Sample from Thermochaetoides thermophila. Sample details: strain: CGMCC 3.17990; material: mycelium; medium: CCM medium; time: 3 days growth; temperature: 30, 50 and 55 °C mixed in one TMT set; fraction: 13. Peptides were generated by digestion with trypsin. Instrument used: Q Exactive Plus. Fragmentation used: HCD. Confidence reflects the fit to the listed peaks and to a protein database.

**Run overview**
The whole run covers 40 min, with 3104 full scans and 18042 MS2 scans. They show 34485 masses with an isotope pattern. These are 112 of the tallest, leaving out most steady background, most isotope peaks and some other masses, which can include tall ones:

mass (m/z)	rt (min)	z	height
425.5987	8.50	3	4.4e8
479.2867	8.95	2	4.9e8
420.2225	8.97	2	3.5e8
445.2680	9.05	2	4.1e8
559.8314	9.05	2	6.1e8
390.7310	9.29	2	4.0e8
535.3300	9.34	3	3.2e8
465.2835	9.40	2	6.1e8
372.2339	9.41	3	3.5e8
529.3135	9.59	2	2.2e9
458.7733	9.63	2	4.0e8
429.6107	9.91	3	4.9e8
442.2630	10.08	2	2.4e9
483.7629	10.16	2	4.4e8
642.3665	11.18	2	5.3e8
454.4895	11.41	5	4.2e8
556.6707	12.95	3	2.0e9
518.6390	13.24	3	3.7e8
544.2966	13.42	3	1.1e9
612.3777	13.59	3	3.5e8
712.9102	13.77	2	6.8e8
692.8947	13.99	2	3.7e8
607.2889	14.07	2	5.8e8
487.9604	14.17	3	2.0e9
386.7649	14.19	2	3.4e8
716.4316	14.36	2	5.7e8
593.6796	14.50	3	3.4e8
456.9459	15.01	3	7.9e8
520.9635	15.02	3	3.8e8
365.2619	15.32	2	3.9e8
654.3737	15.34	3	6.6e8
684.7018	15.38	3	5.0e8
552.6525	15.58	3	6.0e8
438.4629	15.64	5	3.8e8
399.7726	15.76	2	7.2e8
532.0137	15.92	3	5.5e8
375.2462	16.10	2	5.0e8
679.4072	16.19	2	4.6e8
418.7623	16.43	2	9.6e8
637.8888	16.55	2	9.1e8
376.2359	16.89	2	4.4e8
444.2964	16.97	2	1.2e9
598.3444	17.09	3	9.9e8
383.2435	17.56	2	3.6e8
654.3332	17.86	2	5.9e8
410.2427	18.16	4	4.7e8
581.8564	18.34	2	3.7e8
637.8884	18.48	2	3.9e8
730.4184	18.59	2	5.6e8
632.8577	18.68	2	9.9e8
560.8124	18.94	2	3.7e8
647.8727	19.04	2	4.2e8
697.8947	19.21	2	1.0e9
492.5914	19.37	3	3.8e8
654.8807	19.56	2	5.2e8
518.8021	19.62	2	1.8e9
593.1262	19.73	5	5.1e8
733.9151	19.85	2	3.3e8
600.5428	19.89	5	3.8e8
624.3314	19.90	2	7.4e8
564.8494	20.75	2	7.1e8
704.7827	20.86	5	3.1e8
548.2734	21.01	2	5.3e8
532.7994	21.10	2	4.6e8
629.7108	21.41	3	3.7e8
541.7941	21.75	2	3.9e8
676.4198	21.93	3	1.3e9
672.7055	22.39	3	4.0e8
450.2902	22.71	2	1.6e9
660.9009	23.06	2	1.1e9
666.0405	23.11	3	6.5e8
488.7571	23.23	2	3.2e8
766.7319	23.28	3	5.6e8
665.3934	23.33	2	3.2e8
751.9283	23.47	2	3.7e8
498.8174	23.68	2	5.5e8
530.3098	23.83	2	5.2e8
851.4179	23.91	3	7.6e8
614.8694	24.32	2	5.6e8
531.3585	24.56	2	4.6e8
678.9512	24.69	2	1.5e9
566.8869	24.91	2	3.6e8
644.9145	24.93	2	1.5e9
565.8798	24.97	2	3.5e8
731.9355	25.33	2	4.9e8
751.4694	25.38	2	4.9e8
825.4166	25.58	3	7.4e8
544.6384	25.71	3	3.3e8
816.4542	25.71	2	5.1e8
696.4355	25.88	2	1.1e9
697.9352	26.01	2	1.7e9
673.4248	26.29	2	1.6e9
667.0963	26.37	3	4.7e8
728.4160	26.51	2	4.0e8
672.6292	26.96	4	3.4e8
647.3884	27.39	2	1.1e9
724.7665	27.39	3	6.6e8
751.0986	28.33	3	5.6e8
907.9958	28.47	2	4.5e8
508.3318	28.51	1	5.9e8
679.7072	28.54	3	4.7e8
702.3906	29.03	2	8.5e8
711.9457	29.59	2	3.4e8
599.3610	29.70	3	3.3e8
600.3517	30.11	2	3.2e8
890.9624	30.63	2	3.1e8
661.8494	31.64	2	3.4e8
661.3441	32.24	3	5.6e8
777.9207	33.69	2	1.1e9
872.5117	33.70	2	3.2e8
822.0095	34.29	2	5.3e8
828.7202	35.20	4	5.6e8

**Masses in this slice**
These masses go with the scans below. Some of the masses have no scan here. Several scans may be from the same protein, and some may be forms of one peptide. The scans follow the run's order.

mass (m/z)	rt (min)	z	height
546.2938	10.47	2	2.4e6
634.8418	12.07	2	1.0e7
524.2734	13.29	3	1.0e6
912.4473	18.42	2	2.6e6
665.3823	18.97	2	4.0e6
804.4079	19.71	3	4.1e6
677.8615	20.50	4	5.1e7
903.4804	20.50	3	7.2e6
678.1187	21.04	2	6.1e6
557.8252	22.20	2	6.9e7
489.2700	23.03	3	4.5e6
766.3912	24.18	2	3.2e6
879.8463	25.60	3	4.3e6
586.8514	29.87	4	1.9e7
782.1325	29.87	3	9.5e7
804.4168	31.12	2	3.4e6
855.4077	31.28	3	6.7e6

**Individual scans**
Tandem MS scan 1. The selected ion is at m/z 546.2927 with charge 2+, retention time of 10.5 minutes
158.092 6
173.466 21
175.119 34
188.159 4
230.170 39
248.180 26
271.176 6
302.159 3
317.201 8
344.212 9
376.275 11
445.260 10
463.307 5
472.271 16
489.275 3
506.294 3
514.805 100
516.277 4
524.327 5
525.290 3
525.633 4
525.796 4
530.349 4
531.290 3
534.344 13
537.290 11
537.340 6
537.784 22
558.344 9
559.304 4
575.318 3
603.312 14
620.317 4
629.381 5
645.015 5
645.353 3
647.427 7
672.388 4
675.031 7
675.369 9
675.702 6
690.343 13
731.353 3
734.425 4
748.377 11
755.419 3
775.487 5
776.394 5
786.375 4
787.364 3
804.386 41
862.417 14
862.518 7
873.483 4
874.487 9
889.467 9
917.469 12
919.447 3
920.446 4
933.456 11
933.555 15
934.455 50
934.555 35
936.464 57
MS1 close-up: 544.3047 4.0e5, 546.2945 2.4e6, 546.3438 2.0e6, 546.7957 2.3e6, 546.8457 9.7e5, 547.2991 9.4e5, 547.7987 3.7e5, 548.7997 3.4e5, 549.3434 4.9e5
Proposed sequence: [TMT6plex]-NQMSNLR
Confidence: 99%
Protein: Uncharacterized protein (CTHT_0038930, G0S3U6, Chaetomium thermophilum)
Peak annotations: y1-NH3 = 158.092 | y1 = 175.119 | whole tag = 230.170 | y2-NH3 = 271.176 | b1 = 344.212 | b2 = 472.271 | y4 = 489.275 | parent-H2O++ = 537.290 | parent-NH3++ = 537.784 | a3 = 575.318 | b3 = 603.312 | y5 = 620.317 | b4 = 690.343 | y6-NH3 = 731.353 | y6 = 748.377 | a5 = 776.394 | b5-H2O = 786.375 | b5-NH3 = 787.364 | b5 = 804.386 | b6 = 917.469

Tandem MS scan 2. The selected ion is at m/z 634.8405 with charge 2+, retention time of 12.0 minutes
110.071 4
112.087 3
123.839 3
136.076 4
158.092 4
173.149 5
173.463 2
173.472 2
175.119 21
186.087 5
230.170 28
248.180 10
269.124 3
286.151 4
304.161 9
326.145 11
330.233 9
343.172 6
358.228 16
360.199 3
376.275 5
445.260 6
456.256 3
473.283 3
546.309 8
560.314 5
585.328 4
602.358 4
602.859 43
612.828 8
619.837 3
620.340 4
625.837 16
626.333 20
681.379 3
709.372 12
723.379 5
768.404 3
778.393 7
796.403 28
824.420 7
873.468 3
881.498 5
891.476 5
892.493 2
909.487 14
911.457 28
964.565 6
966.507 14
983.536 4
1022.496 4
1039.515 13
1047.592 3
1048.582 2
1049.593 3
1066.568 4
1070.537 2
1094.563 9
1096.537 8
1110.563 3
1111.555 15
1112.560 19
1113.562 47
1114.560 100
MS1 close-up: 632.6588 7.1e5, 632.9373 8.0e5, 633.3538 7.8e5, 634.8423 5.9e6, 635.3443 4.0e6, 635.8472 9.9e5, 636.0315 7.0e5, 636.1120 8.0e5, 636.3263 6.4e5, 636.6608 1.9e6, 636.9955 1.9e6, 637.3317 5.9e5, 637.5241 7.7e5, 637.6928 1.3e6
Proposed sequence: [TMT6plex]-QSTYSLGQR
Confidence: 99%
Protein: 3-phytase (CTHT_0069970, G0SHG8, Chaetomium thermophilum)
Peak annotations: Imm-R-NH3 = 112.087 | Imm-Y = 136.076 | y1-NH3 = 158.092 | y1 = 175.119 | whole tag = 230.170 | y2-NH3 = 286.151 | a1 = 330.233 | y3-NH3 = 343.172 | b1 = 358.228 | y3 = 360.199 | b2 = 445.260 | y4-NH3 = 456.256 | y4 = 473.283 | b3 = 546.309 | y5 = 560.314 | parent-H2O++ = 625.837 | parent-NH3++ = 626.333 | a4 = 681.379 | b4 = 709.372 | y6 = 723.379 | a5 = 768.404 | b5-H2O = 778.393 | b5 = 796.403 | y7 = 824.420 | a6 = 881.498 | b6-H2O = 891.476 | b6 = 909.487 | y8 = 911.457 | b7 = 966.507 | a8 = 1066.568 | b8 = 1094.563

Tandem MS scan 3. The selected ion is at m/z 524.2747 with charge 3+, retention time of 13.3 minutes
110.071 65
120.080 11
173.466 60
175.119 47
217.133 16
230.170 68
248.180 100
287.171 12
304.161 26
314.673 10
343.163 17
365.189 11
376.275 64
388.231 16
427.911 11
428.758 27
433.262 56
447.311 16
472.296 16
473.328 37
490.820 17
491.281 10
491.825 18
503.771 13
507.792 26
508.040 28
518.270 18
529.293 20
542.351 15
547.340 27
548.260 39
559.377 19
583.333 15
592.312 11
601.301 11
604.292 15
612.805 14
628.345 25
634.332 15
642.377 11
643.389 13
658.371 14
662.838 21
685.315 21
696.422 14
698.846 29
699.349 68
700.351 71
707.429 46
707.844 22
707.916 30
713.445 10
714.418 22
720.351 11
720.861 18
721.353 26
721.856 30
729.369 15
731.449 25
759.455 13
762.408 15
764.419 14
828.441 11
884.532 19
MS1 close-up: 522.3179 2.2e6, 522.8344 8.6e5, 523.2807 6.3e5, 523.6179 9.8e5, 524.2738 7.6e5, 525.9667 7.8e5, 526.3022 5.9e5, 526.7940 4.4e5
Proposed sequence: no peptide assigned

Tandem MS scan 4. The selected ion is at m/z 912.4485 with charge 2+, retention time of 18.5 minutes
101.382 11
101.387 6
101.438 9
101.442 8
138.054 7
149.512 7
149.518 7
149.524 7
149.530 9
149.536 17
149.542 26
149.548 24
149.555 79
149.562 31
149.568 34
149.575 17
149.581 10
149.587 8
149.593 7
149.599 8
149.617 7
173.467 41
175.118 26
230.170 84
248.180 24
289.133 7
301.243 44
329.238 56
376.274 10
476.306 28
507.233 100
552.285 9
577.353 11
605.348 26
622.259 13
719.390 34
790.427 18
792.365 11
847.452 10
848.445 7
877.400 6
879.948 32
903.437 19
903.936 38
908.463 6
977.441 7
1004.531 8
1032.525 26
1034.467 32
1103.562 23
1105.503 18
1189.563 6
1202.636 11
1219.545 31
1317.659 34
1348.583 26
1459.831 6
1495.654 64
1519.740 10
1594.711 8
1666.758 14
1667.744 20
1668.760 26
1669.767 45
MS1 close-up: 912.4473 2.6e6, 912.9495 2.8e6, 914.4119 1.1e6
Proposed sequence: [TMT6plex]-VFENAGGQAVDSNMR
Confidence: 99%
Protein: Fructose-1,6-bisphosphatase (CTHT_0042460, G0SAJ0, Chaetomium thermophilum)
Peak annotations: y1 = 175.118 | whole tag = 230.170 | y2-NH3 = 289.133 | a1 = 301.243 | b1 = 329.238 | b2 = 476.306 | y4 = 507.233 | a3 = 577.353 | b3 = 605.348 | y5 = 622.259 | b4 = 719.390 | b5 = 790.427 | y7 = 792.365 | b6 = 847.452 | parent-H2O++ = 903.437 | parent-NH3++ = 903.936 | y9 = 977.441 | a8 = 1004.531 | b8 = 1032.525 | y10 = 1034.467 | b9 = 1103.562 | y11 = 1105.503 | b10 = 1202.636 | y12 = 1219.545 | b11 = 1317.659 | y13 = 1348.583 | y14 = 1495.654

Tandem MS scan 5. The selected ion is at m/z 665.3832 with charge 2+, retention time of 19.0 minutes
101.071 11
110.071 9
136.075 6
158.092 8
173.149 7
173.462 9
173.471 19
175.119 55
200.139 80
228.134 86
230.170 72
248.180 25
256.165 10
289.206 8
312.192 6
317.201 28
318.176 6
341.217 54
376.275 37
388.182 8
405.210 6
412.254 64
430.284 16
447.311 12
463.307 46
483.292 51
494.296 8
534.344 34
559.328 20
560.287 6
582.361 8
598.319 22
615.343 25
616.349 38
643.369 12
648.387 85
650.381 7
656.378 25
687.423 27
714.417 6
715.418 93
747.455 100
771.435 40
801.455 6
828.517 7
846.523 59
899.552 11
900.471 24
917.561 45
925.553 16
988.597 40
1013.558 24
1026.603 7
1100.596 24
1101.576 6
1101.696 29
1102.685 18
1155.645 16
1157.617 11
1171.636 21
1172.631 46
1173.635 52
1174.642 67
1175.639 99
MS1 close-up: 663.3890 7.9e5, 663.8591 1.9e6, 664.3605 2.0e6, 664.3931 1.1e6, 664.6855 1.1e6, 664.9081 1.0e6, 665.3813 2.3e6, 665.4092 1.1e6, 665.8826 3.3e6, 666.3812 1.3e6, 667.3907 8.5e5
Proposed sequence: [TMT6plex]-SIEGVPLTER
Confidence: 99%
Protein: Uncharacterized protein (CTHT_0027360, G0S742, Chaetomium thermophilum)
Peak annotations: y1-NH3 = 158.092 | y1 = 175.119 | whole tag = 230.170 | a1 = 289.206 | internal PLT = 312.192 | b1 = 317.201 | y3-NH3 = 388.182 | y3 = 405.210 | b2 = 430.284 | b3 = 559.328 | y5-NH3 = 598.319 | y5 = 615.343 | b4 = 616.349 | parent-H2O++ = 656.378 | a5 = 687.423 | y6 = 714.417 | b5 = 715.418 | y7 = 771.435 | y8 = 900.471 | b7 = 925.553 | y9 = 1013.558 | b8 = 1026.603 | b9 = 1155.645

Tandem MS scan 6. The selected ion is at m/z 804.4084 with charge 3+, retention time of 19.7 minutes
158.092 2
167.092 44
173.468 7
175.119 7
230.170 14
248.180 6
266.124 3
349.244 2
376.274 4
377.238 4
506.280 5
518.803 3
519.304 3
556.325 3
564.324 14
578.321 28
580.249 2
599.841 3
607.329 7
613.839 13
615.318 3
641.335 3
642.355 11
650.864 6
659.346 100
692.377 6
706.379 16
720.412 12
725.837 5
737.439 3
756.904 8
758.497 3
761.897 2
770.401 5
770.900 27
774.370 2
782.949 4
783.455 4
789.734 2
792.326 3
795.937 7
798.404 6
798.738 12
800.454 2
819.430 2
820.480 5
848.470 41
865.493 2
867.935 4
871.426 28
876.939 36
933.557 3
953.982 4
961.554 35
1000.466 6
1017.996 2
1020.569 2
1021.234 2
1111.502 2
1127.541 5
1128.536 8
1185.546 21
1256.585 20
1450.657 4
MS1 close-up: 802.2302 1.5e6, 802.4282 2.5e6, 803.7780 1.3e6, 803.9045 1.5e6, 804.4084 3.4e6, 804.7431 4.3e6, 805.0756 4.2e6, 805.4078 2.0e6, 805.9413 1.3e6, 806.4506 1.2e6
Proposed sequence: [TMT6plex]-FETLQLH[Carbamidomethyl]AGQEPDPTTNAR
Confidence: 90%
Protein: O-acetylhomoserine aminocarboxypropyltransferase (CTHT_0008580, G0S034, Chaetomium thermophilum)
Peak annotations: y1-NH3 = 158.092 | y1 = 175.119 | whole tag = 230.170 | internal H[Carbamidomethyl]A = 266.124 | a1 = 349.244 | b1 = 377.238 | b2 = 506.280 | b7++ = 578.321 | b3 = 607.329 | b8++ = 613.839 | y6-H2O = 641.335 | b9++ = 642.355 | y6 = 659.346 | b10++ = 706.379 | b4 = 720.412 | y13++ = 725.837 | b11-H2O++ = 761.897 | b11++ = 770.900 | y7 = 774.370 | parent-H2O+++ = 798.404 | parent-NH3+++ = 798.738 | b12++ = 819.430 | a5 = 820.480 | b5 = 848.470 | b13-H2O++ = 867.935 | y8 = 871.426 | b13++ = 876.939 | a6 = 933.557 | b6 = 961.554 | y9 = 1000.466 | y18++ = 1017.996 | y10-NH3 = 1111.502 | y10 = 1128.536 | y11 = 1185.546 | y12 = 1256.585 | y13 = 1450.657

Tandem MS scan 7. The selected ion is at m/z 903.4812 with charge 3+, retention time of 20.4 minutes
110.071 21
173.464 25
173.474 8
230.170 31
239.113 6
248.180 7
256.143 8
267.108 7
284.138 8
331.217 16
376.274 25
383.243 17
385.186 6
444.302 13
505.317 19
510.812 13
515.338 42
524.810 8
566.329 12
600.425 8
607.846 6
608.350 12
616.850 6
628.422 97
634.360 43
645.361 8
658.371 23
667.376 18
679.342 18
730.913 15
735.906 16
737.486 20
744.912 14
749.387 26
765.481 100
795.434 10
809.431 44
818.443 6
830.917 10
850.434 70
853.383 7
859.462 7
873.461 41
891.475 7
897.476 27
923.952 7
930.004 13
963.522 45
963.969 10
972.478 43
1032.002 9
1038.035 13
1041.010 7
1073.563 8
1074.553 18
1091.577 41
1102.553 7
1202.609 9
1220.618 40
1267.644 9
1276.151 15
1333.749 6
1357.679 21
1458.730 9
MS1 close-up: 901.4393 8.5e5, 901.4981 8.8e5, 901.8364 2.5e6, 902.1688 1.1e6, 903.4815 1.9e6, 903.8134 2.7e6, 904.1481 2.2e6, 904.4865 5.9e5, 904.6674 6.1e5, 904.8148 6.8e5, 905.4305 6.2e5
Proposed sequence: [TMT6plex]-TLAIHPWTTTHEQLTDEEK[TMT6plex]
Confidence: 99%
Protein: O-acetylhomoserine aminocarboxypropyltransferase (CTHT_0008580, G0S034, Chaetomium thermophilum)
Peak annotations: Imm-H = 110.071 | whole tag = 230.170 | internal TH = 239.113 | internal PW-CO = 256.143 | internal HE = 267.108 | internal PW = 284.138 | b1 = 331.217 | y1 = 376.274 | b5++ = 383.243 | internal PWT = 385.186 | b2 = 444.302 | y2 = 505.317 | b3 = 515.338 | b7++ = 524.810 | b8-H2O++ = 566.329 | a4 = 600.425 | b9-H2O++ = 616.850 | b4 = 628.422 | y3 = 634.360 | b10-H2O++ = 667.376 | y9++ = 679.342 | b11-H2O++ = 735.906 | a5 = 737.486 | b11++ = 744.912 | y4 = 749.387 | b5 = 765.481 | b12++ = 809.431 | y12++ = 830.917 | y5 = 850.434 | b13++ = 873.461 | parent-H2O+++ = 897.476 | y13++ = 923.952 | b14++ = 930.004 | y6 = 963.522 | y14-NH3++ = 963.969 | y14++ = 972.478 | y15-H2O++ = 1032.002 | b16++ = 1038.035 | y15++ = 1041.010 | y7-H2O = 1073.563 | y7-NH3 = 1074.553 | y7 = 1091.577 | b17++ = 1102.553 | y8-H2O = 1202.609 | y8 = 1220.618 | b10-H2O = 1333.749 | y9 = 1357.679 | y10 = 1458.730

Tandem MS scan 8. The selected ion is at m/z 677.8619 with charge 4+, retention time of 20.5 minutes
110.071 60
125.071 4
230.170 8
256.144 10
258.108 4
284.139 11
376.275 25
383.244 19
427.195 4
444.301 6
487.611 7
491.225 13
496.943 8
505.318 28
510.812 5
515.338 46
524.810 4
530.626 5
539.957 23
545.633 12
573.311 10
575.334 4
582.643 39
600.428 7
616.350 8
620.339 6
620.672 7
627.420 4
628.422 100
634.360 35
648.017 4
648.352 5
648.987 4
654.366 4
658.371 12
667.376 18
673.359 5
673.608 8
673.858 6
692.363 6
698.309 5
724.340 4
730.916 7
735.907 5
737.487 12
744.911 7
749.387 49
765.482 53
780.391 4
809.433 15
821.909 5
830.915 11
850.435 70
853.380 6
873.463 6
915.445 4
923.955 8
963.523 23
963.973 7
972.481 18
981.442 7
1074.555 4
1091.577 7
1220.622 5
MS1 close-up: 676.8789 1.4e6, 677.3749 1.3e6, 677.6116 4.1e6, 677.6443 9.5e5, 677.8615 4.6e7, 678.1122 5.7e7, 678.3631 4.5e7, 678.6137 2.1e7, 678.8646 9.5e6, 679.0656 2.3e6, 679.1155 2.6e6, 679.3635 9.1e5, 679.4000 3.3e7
The same neutral mass as scan 7, in a different charge state and at about the same time. Shared peaks include scan 7's y4, y5, y6, y7, y8, y12++, y13++ and y14++.
Proposed sequence: [TMT6plex]-TLAIHPWTTTHEQLTDEEK[TMT6plex]
Confidence: 99%
Protein: O-acetylhomoserine aminocarboxypropyltransferase (CTHT_0008580, G0S034, Chaetomium thermophilum)
Peak annotations: Imm-H = 110.071 | whole tag = 230.170 | internal PW-CO = 256.144 | internal EQ = 258.108 | internal PW = 284.139 | y1 = 376.275 | b5++ = 383.244 | b2 = 444.301 | b11+++ = 496.943 | y2 = 505.318 | b3 = 515.338 | b7++ = 524.810 | b12+++ = 539.957 | b8++ = 575.334 | b13+++ = 582.643 | a4 = 600.428 | y3-H2O = 616.350 | b14+++ = 620.339 | b14+++ isotope = 620.672 | b4 = 628.422 | y3 = 634.360 | b10-H2O++ = 667.376 | parent-H2O++++ = 673.359 | parent-NH3++++ = 673.608 | parent-NH3++++ isotope = 673.858 | b16+++ = 692.363 | internal PWTTTH = 724.340 | b11-H2O++ = 735.907 | a5 = 737.487 | b11++ = 744.911 | y4 = 749.387 | b5 = 765.482 | y11++ = 780.391 | b12++ = 809.433 | y12-H2O++ = 821.909 | y12++ = 830.915 | y5 = 850.435 | b13++ = 873.463 | y13-NH3++ = 915.445 | y13++ = 923.955 | y6 = 963.523 | y14-NH3++ = 963.973 | y14++ = 972.481 | y7-NH3 = 1074.555 | y7 = 1091.577 | y8 = 1220.622

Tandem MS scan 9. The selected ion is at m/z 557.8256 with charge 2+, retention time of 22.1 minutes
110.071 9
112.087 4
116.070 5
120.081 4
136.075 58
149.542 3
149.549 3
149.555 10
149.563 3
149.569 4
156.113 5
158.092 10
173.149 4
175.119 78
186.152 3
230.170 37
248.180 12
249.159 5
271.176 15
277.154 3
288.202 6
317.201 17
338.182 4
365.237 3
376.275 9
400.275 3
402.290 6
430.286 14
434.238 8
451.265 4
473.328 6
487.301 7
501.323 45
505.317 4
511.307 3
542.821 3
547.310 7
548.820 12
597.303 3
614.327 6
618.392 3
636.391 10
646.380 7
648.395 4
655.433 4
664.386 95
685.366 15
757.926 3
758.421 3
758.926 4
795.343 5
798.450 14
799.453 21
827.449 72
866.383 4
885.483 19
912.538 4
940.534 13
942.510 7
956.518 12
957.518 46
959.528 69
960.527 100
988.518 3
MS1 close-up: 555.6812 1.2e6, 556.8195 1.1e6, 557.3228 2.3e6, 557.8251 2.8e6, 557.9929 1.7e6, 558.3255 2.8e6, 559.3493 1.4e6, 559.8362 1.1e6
Proposed sequence: [TMT6plex]-SIAYYIR
Confidence: 99%
Protein: Fructose-1,6-bisphosphatase (CTHT_0042460, G0SAJ0, Chaetomium thermophilum)
Peak annotations: Imm-R-NH3 = 112.087 | Imm-Y = 136.075 | y1-NH3 = 158.092 | y1 = 175.119 | whole tag = 230.170 | internal YI-CO = 249.159 | y2-NH3 = 271.176 | internal YI = 277.154 | y2 = 288.202 | b1 = 317.201 | a2 = 402.290 | b2 = 430.286 | y3-NH3 = 434.238 | y3 = 451.265 | a3 = 473.328 | b3 = 501.323 | parent-H2O++ = 548.820 | y4-NH3 = 597.303 | y4 = 614.327 | a4 = 636.391 | b4-H2O = 646.380 | b4 = 664.386 | y5 = 685.366 | y6 = 798.450 | a5 = 799.453 | b5 = 827.449 | a6 = 912.538 | b6 = 940.534

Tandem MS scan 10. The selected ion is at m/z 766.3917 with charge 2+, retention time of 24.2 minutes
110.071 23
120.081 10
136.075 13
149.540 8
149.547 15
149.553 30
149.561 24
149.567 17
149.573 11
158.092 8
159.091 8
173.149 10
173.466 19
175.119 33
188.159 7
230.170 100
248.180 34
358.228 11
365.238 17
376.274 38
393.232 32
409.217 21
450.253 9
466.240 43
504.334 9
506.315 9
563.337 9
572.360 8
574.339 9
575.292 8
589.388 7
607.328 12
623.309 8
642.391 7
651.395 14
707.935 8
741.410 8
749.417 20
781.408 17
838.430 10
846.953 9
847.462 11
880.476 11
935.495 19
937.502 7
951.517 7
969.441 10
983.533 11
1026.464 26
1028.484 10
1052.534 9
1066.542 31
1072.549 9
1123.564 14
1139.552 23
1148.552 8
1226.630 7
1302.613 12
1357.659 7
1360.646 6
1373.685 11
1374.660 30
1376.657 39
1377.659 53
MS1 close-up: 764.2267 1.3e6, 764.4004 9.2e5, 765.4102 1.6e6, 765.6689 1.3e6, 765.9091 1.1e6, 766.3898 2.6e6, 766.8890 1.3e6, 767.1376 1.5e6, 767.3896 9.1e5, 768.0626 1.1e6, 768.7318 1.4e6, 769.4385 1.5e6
Proposed sequence: [TMT6plex]-YIGSMVAD[Carbamidomethyl]AYR
Confidence: 65%
Alternatives: none of these (35%)
Protein: Fructose-1,6-bisphosphatase (CTHT_0042460, G0SAJ0, Chaetomium thermophilum), if the peptide is right
Peak annotations: Imm-Y = 136.075 | y1-NH3 = 158.092 | y1 = 175.119 | whole tag = 230.170 | a1 = 365.238 | b1 = 393.232 | y3 = 409.217 | b2 = 506.315 | b3 = 563.337 | b5 = 781.408 | b6 = 880.476 | b7 = 951.517 | y8 = 969.441 | y9 = 1026.464 | b8 = 1123.564 | y10 = 1139.552 | b10 = 1357.659

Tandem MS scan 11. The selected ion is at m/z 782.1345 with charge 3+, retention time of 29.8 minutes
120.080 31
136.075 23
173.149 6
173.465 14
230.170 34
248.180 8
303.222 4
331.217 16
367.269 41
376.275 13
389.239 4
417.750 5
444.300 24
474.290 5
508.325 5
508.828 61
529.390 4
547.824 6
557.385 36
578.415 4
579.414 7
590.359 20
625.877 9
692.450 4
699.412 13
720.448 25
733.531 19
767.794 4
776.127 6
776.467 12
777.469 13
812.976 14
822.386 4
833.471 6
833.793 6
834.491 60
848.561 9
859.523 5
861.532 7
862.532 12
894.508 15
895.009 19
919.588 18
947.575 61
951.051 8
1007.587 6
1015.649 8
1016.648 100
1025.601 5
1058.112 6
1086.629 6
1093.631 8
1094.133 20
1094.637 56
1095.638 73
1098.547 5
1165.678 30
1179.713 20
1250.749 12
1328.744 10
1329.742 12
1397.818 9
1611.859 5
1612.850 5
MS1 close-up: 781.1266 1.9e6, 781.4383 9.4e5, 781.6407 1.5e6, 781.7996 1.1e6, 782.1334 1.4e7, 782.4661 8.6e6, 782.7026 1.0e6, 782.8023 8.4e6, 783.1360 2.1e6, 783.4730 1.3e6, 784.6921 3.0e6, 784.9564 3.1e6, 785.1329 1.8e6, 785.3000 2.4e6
Proposed sequence: [TMT6plex]-TLLYGGIFAYPADK[TMT6plex]K[TMT6plex]
Confidence: 99%
Protein: Fructose-1,6-bisphosphatase (CTHT_0042460, G0SAJ0, Chaetomium thermophilum)
Peak annotations: Imm-F = 120.080 | Imm-Y = 136.075 | whole tag = 230.170 | a1 = 303.222 | b1 = 331.217 | y2++ = 367.269 | y1 = 376.275 | b2 = 444.300 | y5++ = 508.828 | a3 = 529.390 | b3 = 557.385 | y6++ = 590.359 | y7++ = 625.877 | a4 = 692.450 | y8++ = 699.412 | b4 = 720.448 | y2 = 733.531 | parent-H2O+++ = 776.127 | parent-H2O+++ isotope = 776.467 | b5 = 777.469 | y11++ = 812.976 | b6 = 834.491 | y3 = 848.561 | y12++ = 894.508 | y12++ isotope = 895.009 | y4 = 919.588 | b7 = 947.575 | y13++ = 951.051 | y14++ = 1007.587 | y5 = 1016.648 | b8 = 1094.637 | b8 isotope = 1095.638 | b9 = 1165.678 | y6 = 1179.713 | y7 = 1250.749 | b10 = 1328.744 | b10 isotope = 1329.742 | y8 = 1397.818 | b13 = 1611.859 | b13 isotope = 1612.850

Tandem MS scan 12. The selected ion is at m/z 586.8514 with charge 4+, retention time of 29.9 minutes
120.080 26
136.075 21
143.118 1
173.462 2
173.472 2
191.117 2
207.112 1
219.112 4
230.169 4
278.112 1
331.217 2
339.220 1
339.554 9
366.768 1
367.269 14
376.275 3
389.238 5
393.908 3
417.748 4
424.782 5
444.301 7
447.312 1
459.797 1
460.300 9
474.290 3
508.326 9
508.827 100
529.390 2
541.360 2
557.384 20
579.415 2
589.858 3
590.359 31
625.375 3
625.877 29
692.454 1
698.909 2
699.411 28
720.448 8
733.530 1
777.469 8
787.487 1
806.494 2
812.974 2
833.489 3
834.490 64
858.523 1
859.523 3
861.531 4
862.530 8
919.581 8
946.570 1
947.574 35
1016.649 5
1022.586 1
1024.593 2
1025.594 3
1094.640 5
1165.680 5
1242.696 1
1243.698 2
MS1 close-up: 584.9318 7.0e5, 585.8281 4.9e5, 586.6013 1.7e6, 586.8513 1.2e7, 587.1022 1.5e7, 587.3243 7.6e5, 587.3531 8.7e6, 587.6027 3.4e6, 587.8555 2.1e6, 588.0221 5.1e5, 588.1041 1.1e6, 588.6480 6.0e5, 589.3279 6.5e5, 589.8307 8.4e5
The same neutral mass as scan 11, in a different charge state and at about the same time. Recurring here: that scan's y2, y2++, y5, y5++, y6++, y7++, y8++ and y11++.
Proposed sequence: [TMT6plex]-TLLYGGIFAYPADK[TMT6plex]K[TMT6plex]
Confidence: 99%
Protein: Fructose-1,6-bisphosphatase (CTHT_0042460, G0SAJ0, Chaetomium thermophilum)
Peak annotations: Imm-F = 120.080 | Imm-Y = 136.075 | internal FA-CO = 191.117 | internal FA = 219.112 | whole tag = 230.169 | internal YGG = 278.112 | b1 = 331.217 | y5+++ = 339.554 | y2++ = 367.269 | y1 = 376.275 | y6+++ = 393.908 | y3++ = 424.782 | b2 = 444.301 | y4++ = 460.300 | y5++ = 508.827 | a3 = 529.390 | b3 = 557.384 | y6++ = 590.359 | y7++ = 625.877 | a4 = 692.454 | y8++ = 699.411 | b4 = 720.448 | y2 = 733.530 | b5 = 777.469 | a6 = 806.494 | y11++ = 812.974 | b6 = 834.490 | a7 = 919.581 | b7 = 947.574 | y5 = 1016.649 | b8 = 1094.640 | b9 = 1165.680

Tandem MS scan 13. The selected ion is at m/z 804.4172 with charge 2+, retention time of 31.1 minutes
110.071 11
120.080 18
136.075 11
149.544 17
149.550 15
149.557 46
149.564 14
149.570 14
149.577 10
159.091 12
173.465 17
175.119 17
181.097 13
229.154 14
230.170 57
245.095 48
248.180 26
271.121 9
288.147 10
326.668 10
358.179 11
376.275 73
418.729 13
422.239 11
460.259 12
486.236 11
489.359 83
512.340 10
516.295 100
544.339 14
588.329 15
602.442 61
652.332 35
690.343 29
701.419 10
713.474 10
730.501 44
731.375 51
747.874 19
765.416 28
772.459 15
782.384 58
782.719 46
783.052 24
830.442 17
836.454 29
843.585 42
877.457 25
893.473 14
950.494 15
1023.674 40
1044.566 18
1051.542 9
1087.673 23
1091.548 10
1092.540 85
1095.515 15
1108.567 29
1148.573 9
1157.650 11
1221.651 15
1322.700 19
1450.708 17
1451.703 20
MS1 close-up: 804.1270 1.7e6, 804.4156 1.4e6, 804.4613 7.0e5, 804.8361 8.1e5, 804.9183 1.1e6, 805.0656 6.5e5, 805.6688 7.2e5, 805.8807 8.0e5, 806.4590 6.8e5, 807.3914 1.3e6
Proposed sequence: [TMT6plex]-TEGVDVFDMRPL
Confidence: 99%
Protein: Cytochrome c oxidase subunit 4, mitochondrial (CTHT_0072400, G0SFW7, Chaetomium thermophilum)
Peak annotations: Imm-F = 120.080 | y2 = 229.154 | whole tag = 230.170 | b2 = 460.259 | y4 = 516.295 | b10++ = 690.343 | b5 = 731.375 | b6 = 830.442 | y7 = 877.457 | y9 = 1091.548 | b8 = 1092.540 | y10 = 1148.573

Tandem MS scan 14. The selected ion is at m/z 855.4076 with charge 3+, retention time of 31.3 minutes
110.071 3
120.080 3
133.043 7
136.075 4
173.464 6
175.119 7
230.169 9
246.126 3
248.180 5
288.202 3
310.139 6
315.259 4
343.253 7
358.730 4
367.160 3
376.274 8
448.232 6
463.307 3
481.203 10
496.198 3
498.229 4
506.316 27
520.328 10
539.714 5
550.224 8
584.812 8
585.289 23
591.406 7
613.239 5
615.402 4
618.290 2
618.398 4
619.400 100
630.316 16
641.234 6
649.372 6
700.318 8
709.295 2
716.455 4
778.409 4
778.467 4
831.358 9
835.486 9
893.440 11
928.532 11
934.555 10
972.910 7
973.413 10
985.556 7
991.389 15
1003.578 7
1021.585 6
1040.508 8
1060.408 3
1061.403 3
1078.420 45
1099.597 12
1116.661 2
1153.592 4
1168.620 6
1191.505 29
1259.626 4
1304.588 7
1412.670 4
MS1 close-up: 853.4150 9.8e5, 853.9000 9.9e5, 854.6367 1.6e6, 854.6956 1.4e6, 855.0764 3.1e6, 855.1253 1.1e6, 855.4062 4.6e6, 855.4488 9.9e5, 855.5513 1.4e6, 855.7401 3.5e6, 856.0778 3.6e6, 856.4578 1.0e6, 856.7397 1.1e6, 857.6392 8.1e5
Proposed sequence: [TMT6plex]-IYLPPDGNC[Carbamidomethyl]LLSC[Carbamidomethyl]MDHC[Carbamidomethyl]LR with an M+1 precursor
Confidence: 99%
Protein: Phosphoketolase-like protein (CTHT_0017250, G0S2H5, Chaetomium thermophilum)
Peak annotations: Imm-H = 110.071 | Imm-C(cam) = 133.043 | Imm-Y = 136.075 | y1 = 175.119 | whole tag = 230.169 | y2 = 288.202 | internal PPD = 310.139 | a1 = 315.259 | b1 = 343.253 | internal PPDG = 367.160 | y3 = 448.232 | internal PPDGN = 481.203 | y7++ = 496.198 | b2 = 506.316 | y8++ = 539.714 | y4 = 585.289 | a3 = 591.406 | b3 = 619.400 | internal PPDGNC[Carbamidomethyl] = 641.234 | y5 = 700.318 | b4 = 716.455 | y6 = 831.358 | b6 = 928.532 | y16++ = 972.910 | y16++ isotope = 973.413 | b7 = 985.556 | y7 = 991.389 | y8-H2O = 1060.408 | y8-NH3 = 1061.403 | y8 = 1078.420 | b8 = 1099.597 | y9 = 1191.505 | b9 = 1259.626 | y10 = 1304.588

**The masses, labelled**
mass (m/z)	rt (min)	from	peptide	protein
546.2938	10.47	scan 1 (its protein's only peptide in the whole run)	[TMT6plex]-NQMSNLR	Uncharacterized protein (G0S3U6) (rests on one peptide)
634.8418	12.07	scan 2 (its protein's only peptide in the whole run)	[TMT6plex]-QSTYSLGQR	3-phytase (G0SHG8) (rests on one peptide)
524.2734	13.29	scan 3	no label	-
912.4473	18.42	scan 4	[TMT6plex]-VFENAGGQAVDSNMR	Fructose-1,6-bisphosphatase (G0SAJ0)
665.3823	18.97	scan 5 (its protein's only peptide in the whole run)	[TMT6plex]-SIEGVPLTER	Uncharacterized protein (G0S742) (rests on one peptide)
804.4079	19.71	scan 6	[TMT6plex]-FETLQLH[Carbamidomethyl]AGQEPDPTTNAR	O-acetylhomoserine aminocarboxypropyltransferase (G0S034)
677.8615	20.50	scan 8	[TMT6plex]-TLAIHPWTTTHEQLTDEEK[TMT6plex]	O-acetylhomoserine aminocarboxypropyltransferase (G0S034)
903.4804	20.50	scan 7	[TMT6plex]-TLAIHPWTTTHEQLTDEEK[TMT6plex]	O-acetylhomoserine aminocarboxypropyltransferase (G0S034)
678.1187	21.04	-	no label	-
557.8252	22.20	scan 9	[TMT6plex]-SIAYYIR	Fructose-1,6-bisphosphatase (G0SAJ0)
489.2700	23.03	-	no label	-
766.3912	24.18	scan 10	[TMT6plex]-YIGSMVAD[Carbamidomethyl]AYR (uncertain)	Fructose-1,6-bisphosphatase (G0SAJ0), if the peptide is right
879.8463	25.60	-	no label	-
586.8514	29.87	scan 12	[TMT6plex]-TLLYGGIFAYPADK[TMT6plex]K[TMT6plex]	Fructose-1,6-bisphosphatase (G0SAJ0)
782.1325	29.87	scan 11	[TMT6plex]-TLLYGGIFAYPADK[TMT6plex]K[TMT6plex]	Fructose-1,6-bisphosphatase (G0SAJ0)
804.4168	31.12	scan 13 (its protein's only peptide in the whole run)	[TMT6plex]-TEGVDVFDMRPL	Cytochrome c oxidase subunit 4, mitochondrial (G0SFW7) (rests on one peptide)
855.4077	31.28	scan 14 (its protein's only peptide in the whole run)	[TMT6plex]-IYLPPDGNC[Carbamidomethyl]LLSC[Carbamidomethyl]MDHC[Carbamidomethyl]LR with an M+1 precursor	Phosphoketolase-like protein (G0S2H5) (rests on one peptide)

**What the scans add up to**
- Scans 4, 9, 11 and 12: 3 peptides of Fructose-1,6-bisphosphatase (CTHT_0042460, G0SAJ0, Chaetomium thermophilum). These scans cover residues 53-59, 267-281 and 299-313 of its 354 residues. Scan 10 may belong here too.
- Scans 6, 7 and 8: 2 peptides of O-acetylhomoserine aminocarboxypropyltransferase (CTHT_0008580, G0S034, Chaetomium thermophilum). These scans cover residues 8-26 and 378-396 of its 439 residues.